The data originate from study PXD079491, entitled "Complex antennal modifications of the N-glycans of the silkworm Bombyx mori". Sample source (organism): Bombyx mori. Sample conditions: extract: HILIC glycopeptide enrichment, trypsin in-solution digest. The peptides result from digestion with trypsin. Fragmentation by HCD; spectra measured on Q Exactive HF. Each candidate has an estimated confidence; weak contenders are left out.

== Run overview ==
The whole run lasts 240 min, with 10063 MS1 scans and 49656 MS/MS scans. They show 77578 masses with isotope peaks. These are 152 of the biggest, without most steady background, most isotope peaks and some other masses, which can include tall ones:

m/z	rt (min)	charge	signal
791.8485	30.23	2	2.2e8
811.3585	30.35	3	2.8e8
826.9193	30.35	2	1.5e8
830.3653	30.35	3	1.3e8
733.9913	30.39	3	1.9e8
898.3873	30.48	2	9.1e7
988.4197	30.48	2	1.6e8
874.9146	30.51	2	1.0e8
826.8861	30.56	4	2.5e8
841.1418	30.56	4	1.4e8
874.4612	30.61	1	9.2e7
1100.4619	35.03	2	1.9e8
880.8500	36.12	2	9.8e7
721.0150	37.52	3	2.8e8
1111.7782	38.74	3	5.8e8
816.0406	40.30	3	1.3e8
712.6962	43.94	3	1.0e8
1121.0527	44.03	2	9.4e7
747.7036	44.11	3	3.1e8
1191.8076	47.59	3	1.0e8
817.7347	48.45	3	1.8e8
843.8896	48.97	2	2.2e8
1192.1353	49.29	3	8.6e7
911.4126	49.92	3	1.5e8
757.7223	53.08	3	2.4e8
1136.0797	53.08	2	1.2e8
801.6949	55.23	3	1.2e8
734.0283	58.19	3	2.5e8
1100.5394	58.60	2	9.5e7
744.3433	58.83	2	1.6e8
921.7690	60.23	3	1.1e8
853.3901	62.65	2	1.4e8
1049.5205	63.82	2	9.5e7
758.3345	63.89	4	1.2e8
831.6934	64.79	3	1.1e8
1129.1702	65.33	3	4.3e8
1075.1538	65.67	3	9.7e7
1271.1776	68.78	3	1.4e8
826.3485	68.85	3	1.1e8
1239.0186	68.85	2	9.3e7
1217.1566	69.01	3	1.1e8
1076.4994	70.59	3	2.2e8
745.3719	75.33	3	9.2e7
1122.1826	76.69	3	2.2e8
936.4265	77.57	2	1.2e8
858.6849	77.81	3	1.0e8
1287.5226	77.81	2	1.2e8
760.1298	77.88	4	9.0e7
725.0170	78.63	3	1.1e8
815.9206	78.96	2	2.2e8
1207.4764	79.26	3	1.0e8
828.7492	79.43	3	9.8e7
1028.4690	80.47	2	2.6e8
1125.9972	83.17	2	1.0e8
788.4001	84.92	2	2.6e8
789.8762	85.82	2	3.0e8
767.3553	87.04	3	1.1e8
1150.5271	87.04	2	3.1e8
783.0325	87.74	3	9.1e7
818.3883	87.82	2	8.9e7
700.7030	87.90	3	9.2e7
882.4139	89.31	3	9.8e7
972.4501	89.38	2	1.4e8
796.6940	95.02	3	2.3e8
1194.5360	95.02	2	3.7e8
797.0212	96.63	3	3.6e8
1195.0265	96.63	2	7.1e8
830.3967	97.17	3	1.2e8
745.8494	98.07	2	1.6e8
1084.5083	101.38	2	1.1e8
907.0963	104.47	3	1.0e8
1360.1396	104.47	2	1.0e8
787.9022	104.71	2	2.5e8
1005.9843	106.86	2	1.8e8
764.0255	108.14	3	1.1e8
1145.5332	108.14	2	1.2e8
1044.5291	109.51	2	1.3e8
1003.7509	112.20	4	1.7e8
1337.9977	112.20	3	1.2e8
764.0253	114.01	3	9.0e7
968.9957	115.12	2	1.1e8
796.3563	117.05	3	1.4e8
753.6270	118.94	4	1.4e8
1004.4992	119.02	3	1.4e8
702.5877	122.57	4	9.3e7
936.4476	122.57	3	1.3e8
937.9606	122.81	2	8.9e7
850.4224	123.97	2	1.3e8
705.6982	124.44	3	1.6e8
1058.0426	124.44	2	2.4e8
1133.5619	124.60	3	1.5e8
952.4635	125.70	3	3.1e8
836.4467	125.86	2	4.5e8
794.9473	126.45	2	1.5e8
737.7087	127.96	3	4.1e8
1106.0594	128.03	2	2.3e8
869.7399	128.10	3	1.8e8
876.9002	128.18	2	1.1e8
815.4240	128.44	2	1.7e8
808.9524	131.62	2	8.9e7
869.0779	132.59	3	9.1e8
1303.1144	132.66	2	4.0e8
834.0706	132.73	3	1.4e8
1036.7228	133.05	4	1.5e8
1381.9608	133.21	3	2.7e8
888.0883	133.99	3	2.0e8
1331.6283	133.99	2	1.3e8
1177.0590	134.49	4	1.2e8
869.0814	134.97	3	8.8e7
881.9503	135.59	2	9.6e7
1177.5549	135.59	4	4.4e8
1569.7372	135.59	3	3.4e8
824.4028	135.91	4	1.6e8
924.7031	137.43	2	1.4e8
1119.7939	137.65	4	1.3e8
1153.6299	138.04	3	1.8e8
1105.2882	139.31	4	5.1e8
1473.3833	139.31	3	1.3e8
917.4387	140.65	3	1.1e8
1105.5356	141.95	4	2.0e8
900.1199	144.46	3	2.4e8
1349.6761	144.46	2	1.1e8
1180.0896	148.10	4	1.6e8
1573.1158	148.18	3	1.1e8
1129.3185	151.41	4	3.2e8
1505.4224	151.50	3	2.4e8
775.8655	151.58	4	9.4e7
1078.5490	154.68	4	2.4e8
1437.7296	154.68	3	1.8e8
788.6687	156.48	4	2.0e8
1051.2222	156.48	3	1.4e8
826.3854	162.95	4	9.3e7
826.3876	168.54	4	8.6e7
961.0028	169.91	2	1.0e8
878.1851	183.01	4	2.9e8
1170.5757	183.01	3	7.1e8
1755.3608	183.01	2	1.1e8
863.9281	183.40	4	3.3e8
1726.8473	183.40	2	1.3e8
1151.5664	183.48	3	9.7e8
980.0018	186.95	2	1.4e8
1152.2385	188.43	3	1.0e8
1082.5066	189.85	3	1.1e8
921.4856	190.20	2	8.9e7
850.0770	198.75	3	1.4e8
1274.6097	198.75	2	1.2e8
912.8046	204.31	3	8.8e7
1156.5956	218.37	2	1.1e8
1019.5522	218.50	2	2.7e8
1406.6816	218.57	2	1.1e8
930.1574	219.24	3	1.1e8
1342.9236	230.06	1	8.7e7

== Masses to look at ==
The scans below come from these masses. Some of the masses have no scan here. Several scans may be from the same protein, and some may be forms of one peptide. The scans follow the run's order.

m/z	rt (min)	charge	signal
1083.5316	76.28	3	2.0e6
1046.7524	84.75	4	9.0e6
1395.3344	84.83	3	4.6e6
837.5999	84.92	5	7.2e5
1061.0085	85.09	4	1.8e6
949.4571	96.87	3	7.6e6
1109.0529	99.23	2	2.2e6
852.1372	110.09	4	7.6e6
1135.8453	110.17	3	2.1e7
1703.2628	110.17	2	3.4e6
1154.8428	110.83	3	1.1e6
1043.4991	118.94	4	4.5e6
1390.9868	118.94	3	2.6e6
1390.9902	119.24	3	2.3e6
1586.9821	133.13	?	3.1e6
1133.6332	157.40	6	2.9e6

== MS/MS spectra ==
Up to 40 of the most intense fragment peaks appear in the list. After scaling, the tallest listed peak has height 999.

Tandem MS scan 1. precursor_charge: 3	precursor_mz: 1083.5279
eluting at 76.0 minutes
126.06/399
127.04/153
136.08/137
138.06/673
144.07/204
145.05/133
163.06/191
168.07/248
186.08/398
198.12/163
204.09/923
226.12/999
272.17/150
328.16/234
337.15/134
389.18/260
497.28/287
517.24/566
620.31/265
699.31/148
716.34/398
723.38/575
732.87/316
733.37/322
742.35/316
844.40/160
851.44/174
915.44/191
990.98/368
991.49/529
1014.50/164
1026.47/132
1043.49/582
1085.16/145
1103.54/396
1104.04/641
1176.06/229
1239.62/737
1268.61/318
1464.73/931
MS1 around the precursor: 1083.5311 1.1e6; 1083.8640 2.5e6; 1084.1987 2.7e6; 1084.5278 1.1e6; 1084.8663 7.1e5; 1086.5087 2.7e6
Fragment assignments: {"272.17": "y2", "497.28": "y4", "723.38": "y6", "851.44": "y7", "1014.50": "y8", "1239.62": "y10", "620.31": "y10^2", "1464.73": "y12", "732.87": "y12^2", "990.98": "y16^2", "1103.54": "y18^2", "328.16": "b3", "716.34": "b6", "844.40": "b7", "915.44": "b8", "1043.49": "b9", "1268.61": "b11", "699.31": "b6-NH3", "1026.47": "b9-NH3", "198.12": "internal QP-CO", "226.12": "internal QP", "389.18": "internal PQY", "517.24": "internal QPQY", "742.35": "internal PQPQYQ", "136.08": "Y immonium", "733.37": "y12^2 iso1", "991.49": "y16^2 iso1", "1104.04": "y18^2 iso1"}
Call: QAQPQYQAQPQPQYQPQPQYQPEPQPR
Posterior probability: 0.99
Source protein: Putative cuticle protein (BmorCPR10, C0H6K1)

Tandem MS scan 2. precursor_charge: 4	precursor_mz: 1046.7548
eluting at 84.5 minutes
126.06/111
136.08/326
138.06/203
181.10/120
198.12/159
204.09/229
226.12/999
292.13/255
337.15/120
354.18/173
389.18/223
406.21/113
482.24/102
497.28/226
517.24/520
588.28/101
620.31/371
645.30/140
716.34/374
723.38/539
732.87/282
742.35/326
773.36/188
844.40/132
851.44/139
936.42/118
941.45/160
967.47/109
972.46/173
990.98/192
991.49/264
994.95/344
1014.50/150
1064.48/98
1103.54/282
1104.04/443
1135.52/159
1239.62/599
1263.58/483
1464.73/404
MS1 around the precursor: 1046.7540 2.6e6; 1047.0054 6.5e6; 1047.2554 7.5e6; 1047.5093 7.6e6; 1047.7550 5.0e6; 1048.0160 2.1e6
Against scan 1, this peptide measures about 935.43 Da heavier. The peaks in common include that scan's y7, y8, y10, y10^2, y12, y12^2, y16^2 and y18^2. Shifted by that mass: that scan's b3 to 1263.58 (b10 here).
Fragment assignments: {"497.28": "y4", "723.38": "y6", "851.44": "y7", "1014.50": "y8", "1239.62": "y10", "620.31": "y10^2", "1464.73": "y12", "732.87": "y12^2", "990.98": "y16^2", "1103.54": "y18^2", "292.13": "b2", "389.18": "b3", "517.24": "b4", "645.30": "b5", "773.36": "b6", "936.42": "b7", "1064.48": "b8", "1135.52": "b9", "1263.58": "b10", "198.12": "internal QP-CO", "226.12": "internal QP", "354.18": "internal QPQ", "482.24": "internal QPQQ", "588.28": "internal PQYQA", "716.34": "internal PQYQAQ", "742.35": "internal PQPQYQ", "136.08": "Y immonium", "991.49": "y16^2 iso1", "1104.04": "y18^2 iso1"}
Call: YQPQQQYQAQPQYQAQPQPQYQPQPQYQPEPQPR
Posterior probability: 0.99
Source protein: Putative cuticle protein (BmorCPR10, C0H6K1)

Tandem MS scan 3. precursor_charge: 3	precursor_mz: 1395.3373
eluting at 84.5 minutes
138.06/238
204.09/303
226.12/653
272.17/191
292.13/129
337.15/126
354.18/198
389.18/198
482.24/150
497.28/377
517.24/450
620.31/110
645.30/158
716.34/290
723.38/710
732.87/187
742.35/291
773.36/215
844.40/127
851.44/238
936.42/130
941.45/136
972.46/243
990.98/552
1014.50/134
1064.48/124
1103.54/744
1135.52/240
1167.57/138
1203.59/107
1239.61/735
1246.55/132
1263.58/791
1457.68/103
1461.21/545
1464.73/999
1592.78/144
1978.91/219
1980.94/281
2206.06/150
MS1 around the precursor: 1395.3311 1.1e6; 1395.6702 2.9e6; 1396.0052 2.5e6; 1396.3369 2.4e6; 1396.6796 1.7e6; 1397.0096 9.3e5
Same neutral mass as scan 2, at another charge and at about the same time. Shared peaks include that scan's y7, y8, y10, y10^2, y12, y12^2, y16^2 and y18^2.
Fragment assignments: {"272.17": "y2", "497.28": "y4", "723.38": "y6", "851.44": "y7", "1014.50": "y8", "1239.61": "y10", "620.31": "y10^2", "1464.73": "y12", "732.87": "y12^2", "1592.78": "y13", "1980.94": "y16", "990.98": "y16^2", "2206.06": "y18", "1103.54": "y18^2", "1167.57": "y19^2", "1461.21": "y24^2", "292.13": "b2", "389.18": "b3", "517.24": "b4", "645.30": "b5", "773.36": "b6", "936.42": "b7", "1064.48": "b8", "1135.52": "b9", "1263.58": "b10", "1978.91": "b16", "1246.55": "b10-NH3", "226.12": "internal QP", "354.18": "internal QPQ", "482.24": "internal QPQQ", "716.34": "internal PQYQAQ", "742.35": "internal PQPQYQ"}
Call: YQPQQQYQAQPQYQAQPQPQYQPQPQYQPEPQPR
Posterior probability: 0.99
Source protein: Putative cuticle protein (BmorCPR10, C0H6K1)

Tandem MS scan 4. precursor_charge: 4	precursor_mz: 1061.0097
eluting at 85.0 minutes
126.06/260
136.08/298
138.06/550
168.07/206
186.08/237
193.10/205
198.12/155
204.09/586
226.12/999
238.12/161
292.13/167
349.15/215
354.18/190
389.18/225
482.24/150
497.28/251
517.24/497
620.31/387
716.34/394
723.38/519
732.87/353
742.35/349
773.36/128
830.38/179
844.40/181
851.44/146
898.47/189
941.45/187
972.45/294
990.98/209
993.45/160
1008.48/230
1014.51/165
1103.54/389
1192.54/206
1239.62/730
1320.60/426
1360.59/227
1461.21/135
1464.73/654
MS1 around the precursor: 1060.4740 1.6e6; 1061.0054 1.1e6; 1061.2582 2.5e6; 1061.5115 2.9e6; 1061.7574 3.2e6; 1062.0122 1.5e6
Fragment assignments: none
Call: no peptide assigned

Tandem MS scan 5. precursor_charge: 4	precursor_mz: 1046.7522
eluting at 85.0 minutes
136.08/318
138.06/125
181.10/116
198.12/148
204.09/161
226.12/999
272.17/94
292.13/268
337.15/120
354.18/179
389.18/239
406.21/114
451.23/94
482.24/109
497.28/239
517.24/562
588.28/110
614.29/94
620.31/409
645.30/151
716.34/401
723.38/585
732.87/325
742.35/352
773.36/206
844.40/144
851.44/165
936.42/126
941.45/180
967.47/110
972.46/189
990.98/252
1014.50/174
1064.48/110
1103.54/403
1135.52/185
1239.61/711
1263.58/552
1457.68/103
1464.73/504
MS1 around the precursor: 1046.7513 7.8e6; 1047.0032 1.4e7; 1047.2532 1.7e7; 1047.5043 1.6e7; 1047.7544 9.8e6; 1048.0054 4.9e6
The same neutral mass as scan 3, at another charge. Recurring here: scan 3's y7, y8, y10, y10^2, y12, y12^2, y16^2 and y18^2.
Fragment assignments: {"272.17": "y2", "497.28": "y4", "723.38": "y6", "851.44": "y7", "1014.50": "y8", "1239.61": "y10", "620.31": "y10^2", "1464.73": "y12", "732.87": "y12^2", "990.98": "y16^2", "1103.54": "y18^2", "292.13": "b2", "389.18": "b3", "517.24": "b4", "645.30": "b5", "773.36": "b6", "936.42": "b7", "1064.48": "b8", "1135.52": "b9", "1263.58": "b10", "198.12": "internal QP-CO", "226.12": "internal QP", "354.18": "internal QPQ", "451.23": "internal QPQP", "482.24": "internal QPQQ", "588.28": "internal PQYQA", "614.29": "internal PQPQY", "716.34": "internal PQYQAQ", "742.35": "internal PQPQYQ", "136.08": "Y immonium"}
Call: YQPQQQYQAQPQYQAQPQPQYQPQPQYQPEPQPR
Posterior probability: 0.99
Source protein: Putative cuticle protein (BmorCPR10, C0H6K1)

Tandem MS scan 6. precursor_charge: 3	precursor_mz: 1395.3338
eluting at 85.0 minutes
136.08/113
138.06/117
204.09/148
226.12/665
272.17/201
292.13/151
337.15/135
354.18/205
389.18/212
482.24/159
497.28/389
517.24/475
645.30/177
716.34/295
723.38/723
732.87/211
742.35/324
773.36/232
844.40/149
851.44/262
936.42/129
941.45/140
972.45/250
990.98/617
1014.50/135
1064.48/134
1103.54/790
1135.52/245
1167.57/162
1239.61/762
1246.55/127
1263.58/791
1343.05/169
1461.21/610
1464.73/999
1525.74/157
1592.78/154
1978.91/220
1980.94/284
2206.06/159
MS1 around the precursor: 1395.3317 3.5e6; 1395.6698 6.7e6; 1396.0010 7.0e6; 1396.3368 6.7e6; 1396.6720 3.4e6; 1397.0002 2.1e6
The same neutral mass as scan 5, in a different charge state and at about the same time. Recurring here: that scan's y6, y7, y8, y10, y12, y12^2, y16^2 and y18^2.
Fragment assignments: {"272.17": "y2", "497.28": "y4", "723.38": "y6", "851.44": "y7", "1014.50": "y8", "1239.61": "y10", "1464.73": "y12", "732.87": "y12^2", "1592.78": "y13", "1980.94": "y16", "990.98": "y16^2", "2206.06": "y18", "1103.54": "y18^2", "1167.57": "y19^2", "1461.21": "y24^2", "292.13": "b2", "389.18": "b3", "517.24": "b4", "645.30": "b5", "773.36": "b6", "936.42": "b7", "1064.48": "b8", "1135.52": "b9", "1263.58": "b10", "1978.91": "b16", "1246.55": "b10-NH3", "226.12": "internal QP", "354.18": "internal QPQ", "482.24": "internal QPQQ", "716.34": "internal PQYQAQ", "742.35": "internal PQPQYQ", "136.08": "Y immonium"}
Call: YQPQQQYQAQPQYQAQPQPQYQPQPQYQPEPQPR
Posterior probability: 0.99
Source protein: Putative cuticle protein (BmorCPR10, C0H6K1)

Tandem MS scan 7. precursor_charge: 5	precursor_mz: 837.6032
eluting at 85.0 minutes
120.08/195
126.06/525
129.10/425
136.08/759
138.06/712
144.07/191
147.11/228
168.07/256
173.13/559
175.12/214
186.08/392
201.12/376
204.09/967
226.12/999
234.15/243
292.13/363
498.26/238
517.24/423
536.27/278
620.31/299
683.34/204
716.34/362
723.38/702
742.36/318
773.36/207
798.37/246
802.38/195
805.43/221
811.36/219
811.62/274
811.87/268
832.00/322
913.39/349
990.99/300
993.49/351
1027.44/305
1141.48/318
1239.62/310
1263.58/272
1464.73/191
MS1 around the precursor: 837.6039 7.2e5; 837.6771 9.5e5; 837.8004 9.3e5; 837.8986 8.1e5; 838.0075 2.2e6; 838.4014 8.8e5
The same neutral mass as scan 6, in a different charge state and at about the same time. Recurring here: that scan's b2, b4, b6, b10, y6, y10, y12 and y16^2.
Fragment assignments: {"175.12": "y1", "723.38": "y6", "1239.62": "y10", "620.31": "y10^2", "1464.73": "y12", "990.99": "y16^2", "292.13": "b2", "517.24": "b4", "773.36": "b6", "1263.58": "b10", "716.34": "internal PQYQAQ", "742.36": "internal PQPQYQ", "136.08": "Y immonium"}
Call: YQPQQQYQAQPQYQAQPQPQYQPQPQYQPEPQPR
Posterior probability: 0.90
Source protein: Putative cuticle protein (BmorCPR10, C0H6K1)

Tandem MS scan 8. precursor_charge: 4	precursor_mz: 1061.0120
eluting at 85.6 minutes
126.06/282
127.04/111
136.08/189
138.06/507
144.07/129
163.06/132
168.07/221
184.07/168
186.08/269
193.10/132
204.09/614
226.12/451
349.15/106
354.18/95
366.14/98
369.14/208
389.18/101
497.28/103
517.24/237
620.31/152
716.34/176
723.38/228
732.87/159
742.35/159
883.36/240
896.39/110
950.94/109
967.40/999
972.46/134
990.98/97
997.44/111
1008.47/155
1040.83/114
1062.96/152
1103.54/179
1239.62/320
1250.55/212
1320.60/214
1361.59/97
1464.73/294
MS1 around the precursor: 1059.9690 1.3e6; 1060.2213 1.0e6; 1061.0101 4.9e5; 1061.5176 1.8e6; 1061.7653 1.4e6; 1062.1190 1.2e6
Fragment assignments: none
Call: not identified

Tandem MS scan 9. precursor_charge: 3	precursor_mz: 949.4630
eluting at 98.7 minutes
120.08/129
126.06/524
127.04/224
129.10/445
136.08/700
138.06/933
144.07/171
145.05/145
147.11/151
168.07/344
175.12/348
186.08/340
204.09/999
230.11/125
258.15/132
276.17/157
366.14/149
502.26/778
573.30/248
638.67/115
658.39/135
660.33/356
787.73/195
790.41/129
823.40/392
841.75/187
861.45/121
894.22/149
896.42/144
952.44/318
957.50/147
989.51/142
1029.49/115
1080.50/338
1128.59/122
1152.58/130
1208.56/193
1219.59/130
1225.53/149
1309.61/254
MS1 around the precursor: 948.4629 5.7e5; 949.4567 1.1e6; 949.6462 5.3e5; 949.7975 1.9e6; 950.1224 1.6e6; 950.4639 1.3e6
Fragment assignments: {"175.12": "y1", "276.17": "y2", "502.26": "y4", "573.30": "y5", "660.33": "y6", "823.40": "y7", "952.44": "y8", "1080.50": "y9", "1208.56": "y10", "1309.61": "y11", "790.41": "b7", "861.45": "b8", "989.51": "b9", "1152.58": "b10", "230.11": "internal QT", "258.15": "internal TGV", "136.08": "Y immonium"}
Call: IYTGVQQAQYSGLQTQQEYSAPETR
Posterior probability: 0.99
Source protein: Putative cuticle protein (BmorCPR10, C0H6K1)

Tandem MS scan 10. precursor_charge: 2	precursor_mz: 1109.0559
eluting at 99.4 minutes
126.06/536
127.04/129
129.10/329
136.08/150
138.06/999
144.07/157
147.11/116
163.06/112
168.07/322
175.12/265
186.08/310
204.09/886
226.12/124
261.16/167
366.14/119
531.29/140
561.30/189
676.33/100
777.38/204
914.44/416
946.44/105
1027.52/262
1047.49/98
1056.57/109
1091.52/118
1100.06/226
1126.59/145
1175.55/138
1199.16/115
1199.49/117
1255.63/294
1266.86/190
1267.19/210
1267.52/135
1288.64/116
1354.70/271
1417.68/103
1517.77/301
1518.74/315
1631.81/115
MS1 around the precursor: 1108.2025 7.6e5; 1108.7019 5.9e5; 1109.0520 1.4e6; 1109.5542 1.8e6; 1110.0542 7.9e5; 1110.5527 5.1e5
Fragment assignments: {"147.11": "y1", "261.16": "y2", "561.30": "y6", "676.33": "y7", "777.38": "y8", "914.44": "y9", "1027.52": "y10", "1126.59": "y11", "1255.63": "y12", "1354.70": "y13", "1517.77": "y14", "129.10": "y1-H2O", "136.08": "Y immonium"}
Call: LGTNDAQYVEVIHTDGSGVNK
Posterior probability: 0.99
Source protein: Triacylglycerol lipase (692849, Q2F644)
Likely interfering peptide: KQSLQLTEIQTHYDEVQR (2+), giving y1 175.12, y4 531.29, y7 946.44, y8 1047.49, y9 1175.55, y10 1288.64, y11 1417.68, y13 1631.81

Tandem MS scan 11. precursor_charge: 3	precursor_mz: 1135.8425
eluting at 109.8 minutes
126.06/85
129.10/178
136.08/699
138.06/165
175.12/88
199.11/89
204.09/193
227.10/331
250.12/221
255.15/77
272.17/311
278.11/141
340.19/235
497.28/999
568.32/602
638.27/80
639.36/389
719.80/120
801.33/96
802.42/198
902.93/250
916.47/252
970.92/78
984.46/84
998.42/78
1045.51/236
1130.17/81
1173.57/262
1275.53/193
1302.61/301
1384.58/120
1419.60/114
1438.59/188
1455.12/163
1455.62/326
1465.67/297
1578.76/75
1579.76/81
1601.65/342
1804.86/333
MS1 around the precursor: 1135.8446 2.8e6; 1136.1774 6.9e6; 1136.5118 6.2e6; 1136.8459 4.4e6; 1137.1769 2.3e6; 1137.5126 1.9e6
Fragment assignments: {"175.12": "y1", "272.17": "y2", "497.28": "y4", "568.32": "y5", "639.36": "y6", "802.42": "y7", "916.47": "y8", "1045.51": "y9", "1173.57": "y10", "1302.61": "y11", "1465.67": "y12", "1578.76": "y13", "1804.86": "y15", "902.93": "y15^2", "984.46": "y16^2", "278.11": "b2", "1275.53": "b12", "638.27": "b12^2", "1438.59": "b13", "719.80": "b13^2", "1601.65": "b14", "801.33": "b14^2", "970.92": "b17^2", "1419.60": "b24^2", "1455.12": "b25^2", "255.15": "y2-NH3", "250.12": "a2", "1130.17": "prec-NH3^3", "199.11": "internal PE-CO", "227.10": "internal PE", "340.19": "internal PEL", "136.08": "Y immonium", "1455.62": "b25^2 iso1", "1579.76": "y13 iso1"}
Call: NYGGKPNEDDGQYYPELYEQENYAAPQPR
Posterior probability: 0.99
Source protein: Putative cuticle protein (BmorCPR10, C0H6K1)

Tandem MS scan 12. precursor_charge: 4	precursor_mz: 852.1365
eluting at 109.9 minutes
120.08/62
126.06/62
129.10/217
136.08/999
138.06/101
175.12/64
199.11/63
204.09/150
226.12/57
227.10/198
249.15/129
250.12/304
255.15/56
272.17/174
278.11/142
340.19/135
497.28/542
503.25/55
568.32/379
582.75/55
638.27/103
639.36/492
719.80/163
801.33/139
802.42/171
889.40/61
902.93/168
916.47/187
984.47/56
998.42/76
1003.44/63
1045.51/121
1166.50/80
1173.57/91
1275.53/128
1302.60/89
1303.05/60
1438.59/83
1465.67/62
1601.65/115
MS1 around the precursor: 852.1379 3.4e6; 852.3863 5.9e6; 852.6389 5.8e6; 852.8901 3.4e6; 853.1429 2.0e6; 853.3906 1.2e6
Same neutral mass as scan 11, in a different charge state and at about the same time. The peaks in common include scan 11's y7, y8, y9, y10, y11, y12, y15^2 and y16^2.
Fragment assignments: {"175.12": "y1", "272.17": "y2", "497.28": "y4", "249.15": "y4^2", "568.32": "y5", "639.36": "y6", "802.42": "y7", "916.47": "y8", "1045.51": "y9", "1173.57": "y10", "1302.60": "y11", "1465.67": "y12", "902.93": "y15^2", "984.47": "y16^2", "278.11": "b2", "1275.53": "b12", "638.27": "b12^2", "1438.59": "b13", "719.80": "b13^2", "1601.65": "b14", "801.33": "b14^2", "255.15": "y2-NH3", "250.12": "a2", "199.11": "internal PE-CO", "226.12": "internal PQ", "227.10": "internal PE", "340.19": "internal PEL", "503.25": "internal YPEL", "136.08": "Y immonium"}
Call: NYGGKPNEDDGQYYPELYEQENYAAPQPR
Posterior probability: 0.99
Source protein: Putative cuticle protein (BmorCPR10, C0H6K1)

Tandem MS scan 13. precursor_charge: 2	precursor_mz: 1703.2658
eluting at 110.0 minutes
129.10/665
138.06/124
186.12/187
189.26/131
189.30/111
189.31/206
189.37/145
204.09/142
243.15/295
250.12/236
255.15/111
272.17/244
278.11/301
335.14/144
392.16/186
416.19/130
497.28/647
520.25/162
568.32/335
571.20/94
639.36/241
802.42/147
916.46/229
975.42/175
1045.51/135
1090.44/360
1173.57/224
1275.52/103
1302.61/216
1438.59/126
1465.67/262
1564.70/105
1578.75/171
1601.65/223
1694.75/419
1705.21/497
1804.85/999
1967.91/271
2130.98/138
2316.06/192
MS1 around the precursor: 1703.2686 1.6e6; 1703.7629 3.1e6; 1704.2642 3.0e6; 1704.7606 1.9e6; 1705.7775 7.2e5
The same neutral mass as scan 12, at another charge and at about the same time. Recurring here: scan 12's y5, y6, y7, y8, y9, y10, y11 and y12.
Fragment assignments: {"272.17": "y2", "497.28": "y4", "568.32": "y5", "639.36": "y6", "802.42": "y7", "916.46": "y8", "1045.51": "y9", "1173.57": "y10", "1302.61": "y11", "1465.67": "y12", "1578.75": "y13", "1804.85": "y15", "1967.91": "y16", "2130.98": "y17", "2316.06": "y19", "1564.70": "y27^2", "278.11": "b2", "335.14": "b3", "392.16": "b4", "520.25": "b5", "975.42": "b9", "1090.44": "b10", "1275.52": "b12", "1438.59": "b13", "1601.65": "b14", "255.15": "y2-NH3", "250.12": "a2", "1694.75": "prec-NH3^2", "186.12": "internal GK", "243.15": "internal GGK", "571.20": "internal PNEDD"}
Call: NYGGKPNEDDGQYYPELYEQENYAAPQPR
Posterior probability: 0.99
Source protein: Putative cuticle protein (BmorCPR10, C0H6K1)

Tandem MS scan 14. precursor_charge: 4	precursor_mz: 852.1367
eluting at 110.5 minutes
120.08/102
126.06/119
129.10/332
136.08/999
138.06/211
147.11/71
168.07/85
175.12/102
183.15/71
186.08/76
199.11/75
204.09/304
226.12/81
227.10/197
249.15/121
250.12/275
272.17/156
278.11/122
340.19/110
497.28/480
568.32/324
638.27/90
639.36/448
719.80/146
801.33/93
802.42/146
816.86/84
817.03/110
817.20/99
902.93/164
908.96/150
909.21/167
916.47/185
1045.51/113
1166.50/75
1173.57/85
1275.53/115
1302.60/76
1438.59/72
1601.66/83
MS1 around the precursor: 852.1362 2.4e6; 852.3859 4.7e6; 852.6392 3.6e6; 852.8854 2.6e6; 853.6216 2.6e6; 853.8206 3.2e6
The same neutral mass as scan 13, in a different charge state and at about the same time. Recurring here: that scan's y4, y5, y6, y7, y8, y9, y10 and y11.
Fragment assignments: {"175.12": "y1", "272.17": "y2", "497.28": "y4", "249.15": "y4^2", "568.32": "y5", "639.36": "y6", "802.42": "y7", "916.47": "y8", "1045.51": "y9", "1173.57": "y10", "1302.60": "y11", "902.93": "y15^2", "278.11": "b2", "1275.53": "b12", "638.27": "b12^2", "1438.59": "b13", "719.80": "b13^2", "1601.66": "b14", "801.33": "b14^2", "250.12": "a2", "199.11": "internal PE-CO", "226.12": "internal PQ", "227.10": "internal PE", "340.19": "internal PEL", "136.08": "Y immonium"}
Call: NYGGKPNEDDGQYYPELYEQENYAAPQPR
Posterior probability: 0.99
Source protein: Putative cuticle protein (BmorCPR10, C0H6K1)

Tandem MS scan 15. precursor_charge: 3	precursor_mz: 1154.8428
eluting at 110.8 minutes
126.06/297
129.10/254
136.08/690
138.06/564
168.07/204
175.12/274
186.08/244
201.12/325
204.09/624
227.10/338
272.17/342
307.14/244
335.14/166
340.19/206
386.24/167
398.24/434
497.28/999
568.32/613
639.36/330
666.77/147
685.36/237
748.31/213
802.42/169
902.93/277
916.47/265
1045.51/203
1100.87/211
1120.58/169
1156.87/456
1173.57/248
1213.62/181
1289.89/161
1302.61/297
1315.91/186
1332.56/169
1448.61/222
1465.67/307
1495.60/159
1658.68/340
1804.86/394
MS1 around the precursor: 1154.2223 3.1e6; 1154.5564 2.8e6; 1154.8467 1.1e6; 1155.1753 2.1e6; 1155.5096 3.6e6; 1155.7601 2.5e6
Fragment assignments: {"175.12": "y1", "272.17": "y2", "497.28": "y4", "568.32": "y5", "639.36": "y6", "802.42": "y7", "916.47": "y8", "1045.51": "y9", "1173.57": "y10", "1302.61": "y11", "1465.67": "y12", "1804.86": "y15", "902.93": "y15^2", "335.14": "b2", "666.77": "b12^2", "748.31": "b13^2", "1658.68": "b14", "307.14": "a2", "227.10": "internal PE", "340.19": "internal PEL", "136.08": "Y immonium"}
Call: (+57.02)-NYGGKPNEDDGQYYPELYEQENYAAPQPR
Posterior probability: 0.40
Source protein: Putative cuticle protein (BmorCPR10, C0H6K1), if the peptide is right

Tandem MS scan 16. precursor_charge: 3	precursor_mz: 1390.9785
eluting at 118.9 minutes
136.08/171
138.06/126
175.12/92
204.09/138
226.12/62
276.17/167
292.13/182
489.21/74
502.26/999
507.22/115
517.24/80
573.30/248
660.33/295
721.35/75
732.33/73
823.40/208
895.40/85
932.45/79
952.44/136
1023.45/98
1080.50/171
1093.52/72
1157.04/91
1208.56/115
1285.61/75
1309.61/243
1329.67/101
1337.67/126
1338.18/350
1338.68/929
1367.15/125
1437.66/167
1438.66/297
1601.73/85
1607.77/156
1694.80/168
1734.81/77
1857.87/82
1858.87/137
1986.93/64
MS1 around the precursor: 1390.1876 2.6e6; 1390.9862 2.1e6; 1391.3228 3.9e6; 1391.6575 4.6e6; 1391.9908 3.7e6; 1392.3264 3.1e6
Relative to scan 9, this peptide measures about 1324.55 Da heavier. The peaks in common include scan 9's y4, y5, y6, y7, y8, y9, y10 and y11.
Fragment assignments: {"175.12": "y1", "276.17": "y2", "502.26": "y4", "573.30": "y5", "660.33": "y6", "823.40": "y7", "952.44": "y8", "1080.50": "y9", "1208.56": "y10", "1309.61": "y11", "1437.66": "y12", "1607.77": "y14", "1694.80": "y15", "1857.87": "y16", "1157.04": "y20^2", "1285.61": "y23^2", "1367.15": "y24^2", "292.13": "b2", "507.22": "b4", "732.33": "b6", "895.40": "b7", "1023.45": "b8", "1438.66": "b12", "1601.73": "b13", "1858.87": "b16", "1986.93": "b17", "489.21": "b4-H2O", "226.12": "internal QP", "517.24": "internal QPQY", "136.08": "Y immonium"}
Call: YQSQPQYQSTNIYTGVQQAQYSGLQTQQEYSAPETR
Posterior probability: 0.99
Source protein: Putative cuticle protein (BmorCPR10, C0H6K1)

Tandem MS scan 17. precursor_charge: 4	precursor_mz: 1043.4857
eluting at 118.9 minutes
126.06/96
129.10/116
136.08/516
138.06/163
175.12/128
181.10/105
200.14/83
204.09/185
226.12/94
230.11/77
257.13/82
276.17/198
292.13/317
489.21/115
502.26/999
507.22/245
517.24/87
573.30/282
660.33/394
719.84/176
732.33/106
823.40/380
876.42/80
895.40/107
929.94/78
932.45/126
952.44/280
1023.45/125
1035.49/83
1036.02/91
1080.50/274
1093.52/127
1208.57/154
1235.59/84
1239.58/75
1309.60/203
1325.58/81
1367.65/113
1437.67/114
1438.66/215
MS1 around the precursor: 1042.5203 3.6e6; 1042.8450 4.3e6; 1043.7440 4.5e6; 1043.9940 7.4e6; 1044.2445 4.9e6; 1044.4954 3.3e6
The same neutral mass as scan 16, at another charge and at about the same time. The peaks in common include scan 16's y5, y6, y7, y8, y9, y10, y11 and y12.
Fragment assignments: {"175.12": "y1", "276.17": "y2", "502.26": "y4", "573.30": "y5", "660.33": "y6", "823.40": "y7", "952.44": "y8", "1080.50": "y9", "1208.57": "y10", "1309.60": "y11", "1437.67": "y12", "292.13": "b2", "507.22": "b4", "732.33": "b6", "895.40": "b7", "1023.45": "b8", "1325.58": "b11", "1438.66": "b12", "489.21": "b4-H2O", "226.12": "internal QP", "230.11": "internal QT", "257.13": "internal QQ", "517.24": "internal QPQY", "136.08": "Y immonium"}
Call: YQSQPQYQSTNIYTGVQQAQYSGLQTQQEYSAPETR
Posterior probability: 0.99
Source protein: Putative cuticle protein (BmorCPR10, C0H6K1)

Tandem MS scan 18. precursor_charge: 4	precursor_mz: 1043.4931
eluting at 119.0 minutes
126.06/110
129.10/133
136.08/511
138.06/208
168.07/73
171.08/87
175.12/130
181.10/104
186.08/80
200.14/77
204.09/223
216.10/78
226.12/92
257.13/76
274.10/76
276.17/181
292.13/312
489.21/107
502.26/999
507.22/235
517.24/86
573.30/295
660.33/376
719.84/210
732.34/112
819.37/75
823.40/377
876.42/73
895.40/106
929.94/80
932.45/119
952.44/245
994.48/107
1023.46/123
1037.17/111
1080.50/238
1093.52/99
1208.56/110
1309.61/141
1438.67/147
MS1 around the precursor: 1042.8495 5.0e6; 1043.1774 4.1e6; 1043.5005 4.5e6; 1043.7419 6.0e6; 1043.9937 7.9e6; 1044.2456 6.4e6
Same precursor as scan 17 and at about the same time. Recurring here: that scan's y4, y5, y6, y7, y8, y9, y10 and y11.
Fragment assignments: {"175.12": "y1", "276.17": "y2", "502.26": "y4", "573.30": "y5", "660.33": "y6", "823.40": "y7", "952.44": "y8", "1080.50": "y9", "1208.56": "y10", "1309.61": "y11", "292.13": "b2", "507.22": "b4", "732.34": "b6", "895.40": "b7", "1023.46": "b8", "1438.67": "b12", "489.21": "b4-H2O", "216.10": "internal QS", "226.12": "internal QP", "257.13": "internal QQ", "517.24": "internal QPQY", "136.08": "Y immonium"}
Call: YQSQPQYQSTNIYTGVQQAQYSGLQTQQEYSAPETR
Posterior probability: 0.90
Source protein: Putative cuticle protein (BmorCPR10, C0H6K1)

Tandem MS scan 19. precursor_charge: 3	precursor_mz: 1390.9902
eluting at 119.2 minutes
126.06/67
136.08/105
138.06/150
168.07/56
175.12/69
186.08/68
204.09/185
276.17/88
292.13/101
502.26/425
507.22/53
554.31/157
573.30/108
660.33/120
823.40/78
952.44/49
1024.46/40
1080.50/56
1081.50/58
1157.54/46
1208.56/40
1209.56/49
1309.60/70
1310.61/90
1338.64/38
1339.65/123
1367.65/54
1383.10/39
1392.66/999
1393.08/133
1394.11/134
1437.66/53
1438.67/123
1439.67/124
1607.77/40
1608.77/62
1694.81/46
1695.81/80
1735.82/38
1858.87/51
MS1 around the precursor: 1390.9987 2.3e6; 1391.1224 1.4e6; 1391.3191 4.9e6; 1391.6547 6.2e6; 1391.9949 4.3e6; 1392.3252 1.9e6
Same neutral mass as scan 18, at another charge and at about the same time. The peaks in common include that scan's y4, y5, y6, y7, y8, y9, y10 and y11.
Fragment assignments: {"175.12": "y1", "276.17": "y2", "502.26": "y4", "573.30": "y5", "660.33": "y6", "823.40": "y7", "952.44": "y8", "1080.50": "y9", "1208.56": "y10", "1309.60": "y11", "1437.66": "y12", "1607.77": "y14", "1694.81": "y15", "292.13": "b2", "507.22": "b4", "1438.67": "b12", "1858.87": "b16", "136.08": "Y immonium", "1081.50": "y9 iso1", "1209.56": "y10 iso1", "1310.61": "y11 iso1", "1439.67": "b12 iso1", "1608.77": "y14 iso1", "1695.81": "y15 iso1"}
Call: YQSQPQYQSTNIYTGVQQAQYSGLQTQQEYSAPETR
Posterior probability: 0.90
Source protein: Putative cuticle protein (BmorCPR10, C0H6K1)

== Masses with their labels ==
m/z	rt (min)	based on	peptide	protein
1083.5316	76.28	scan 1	QAQPQYQAQPQPQYQPQPQYQPEPQPR	BmorCPR10
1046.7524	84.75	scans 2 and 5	YQPQQQYQAQPQYQAQPQPQYQPQPQYQPEPQPR	BmorCPR10
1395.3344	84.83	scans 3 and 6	YQPQQQYQAQPQYQAQPQPQYQPQPQYQPEPQPR	BmorCPR10
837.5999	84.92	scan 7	YQPQQQYQAQPQYQAQPQPQYQPQPQYQPEPQPR	BmorCPR10
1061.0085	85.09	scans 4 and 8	unknown	-
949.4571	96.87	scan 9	IYTGVQQAQYSGLQTQQEYSAPETR	BmorCPR10
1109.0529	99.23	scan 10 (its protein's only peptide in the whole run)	LGTNDAQYVEVIHTDGSGVNK	Triacylglycerol lipase (Q2F644) (rests on one peptide)
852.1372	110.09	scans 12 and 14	NYGGKPNEDDGQYYPELYEQENYAAPQPR	BmorCPR10
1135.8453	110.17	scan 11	NYGGKPNEDDGQYYPELYEQENYAAPQPR	BmorCPR10
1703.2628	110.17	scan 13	NYGGKPNEDDGQYYPELYEQENYAAPQPR	BmorCPR10
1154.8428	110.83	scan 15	(+57.02)-NYGGKPNEDDGQYYPELYEQENYAAPQPR (only a guess)	BmorCPR10, if the peptide is right
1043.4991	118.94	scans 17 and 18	YQSQPQYQSTNIYTGVQQAQYSGLQTQQEYSAPETR	BmorCPR10
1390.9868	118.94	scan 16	YQSQPQYQSTNIYTGVQQAQYSGLQTQQEYSAPETR	BmorCPR10
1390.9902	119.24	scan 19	YQSQPQYQSTNIYTGVQQAQYSGLQTQQEYSAPETR	BmorCPR10
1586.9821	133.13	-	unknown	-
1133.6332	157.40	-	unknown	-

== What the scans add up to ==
- Scans 1, 2, 3, 5, 6, 7, 9, 11, 12, 13, 14, 16, 17, 18 and 19: 5 peptides of Putative cuticle protein (BmorCPR10, C0H6K1). These scans cover residues 147-245 of its 281 residues. Scan 15 may belong here too.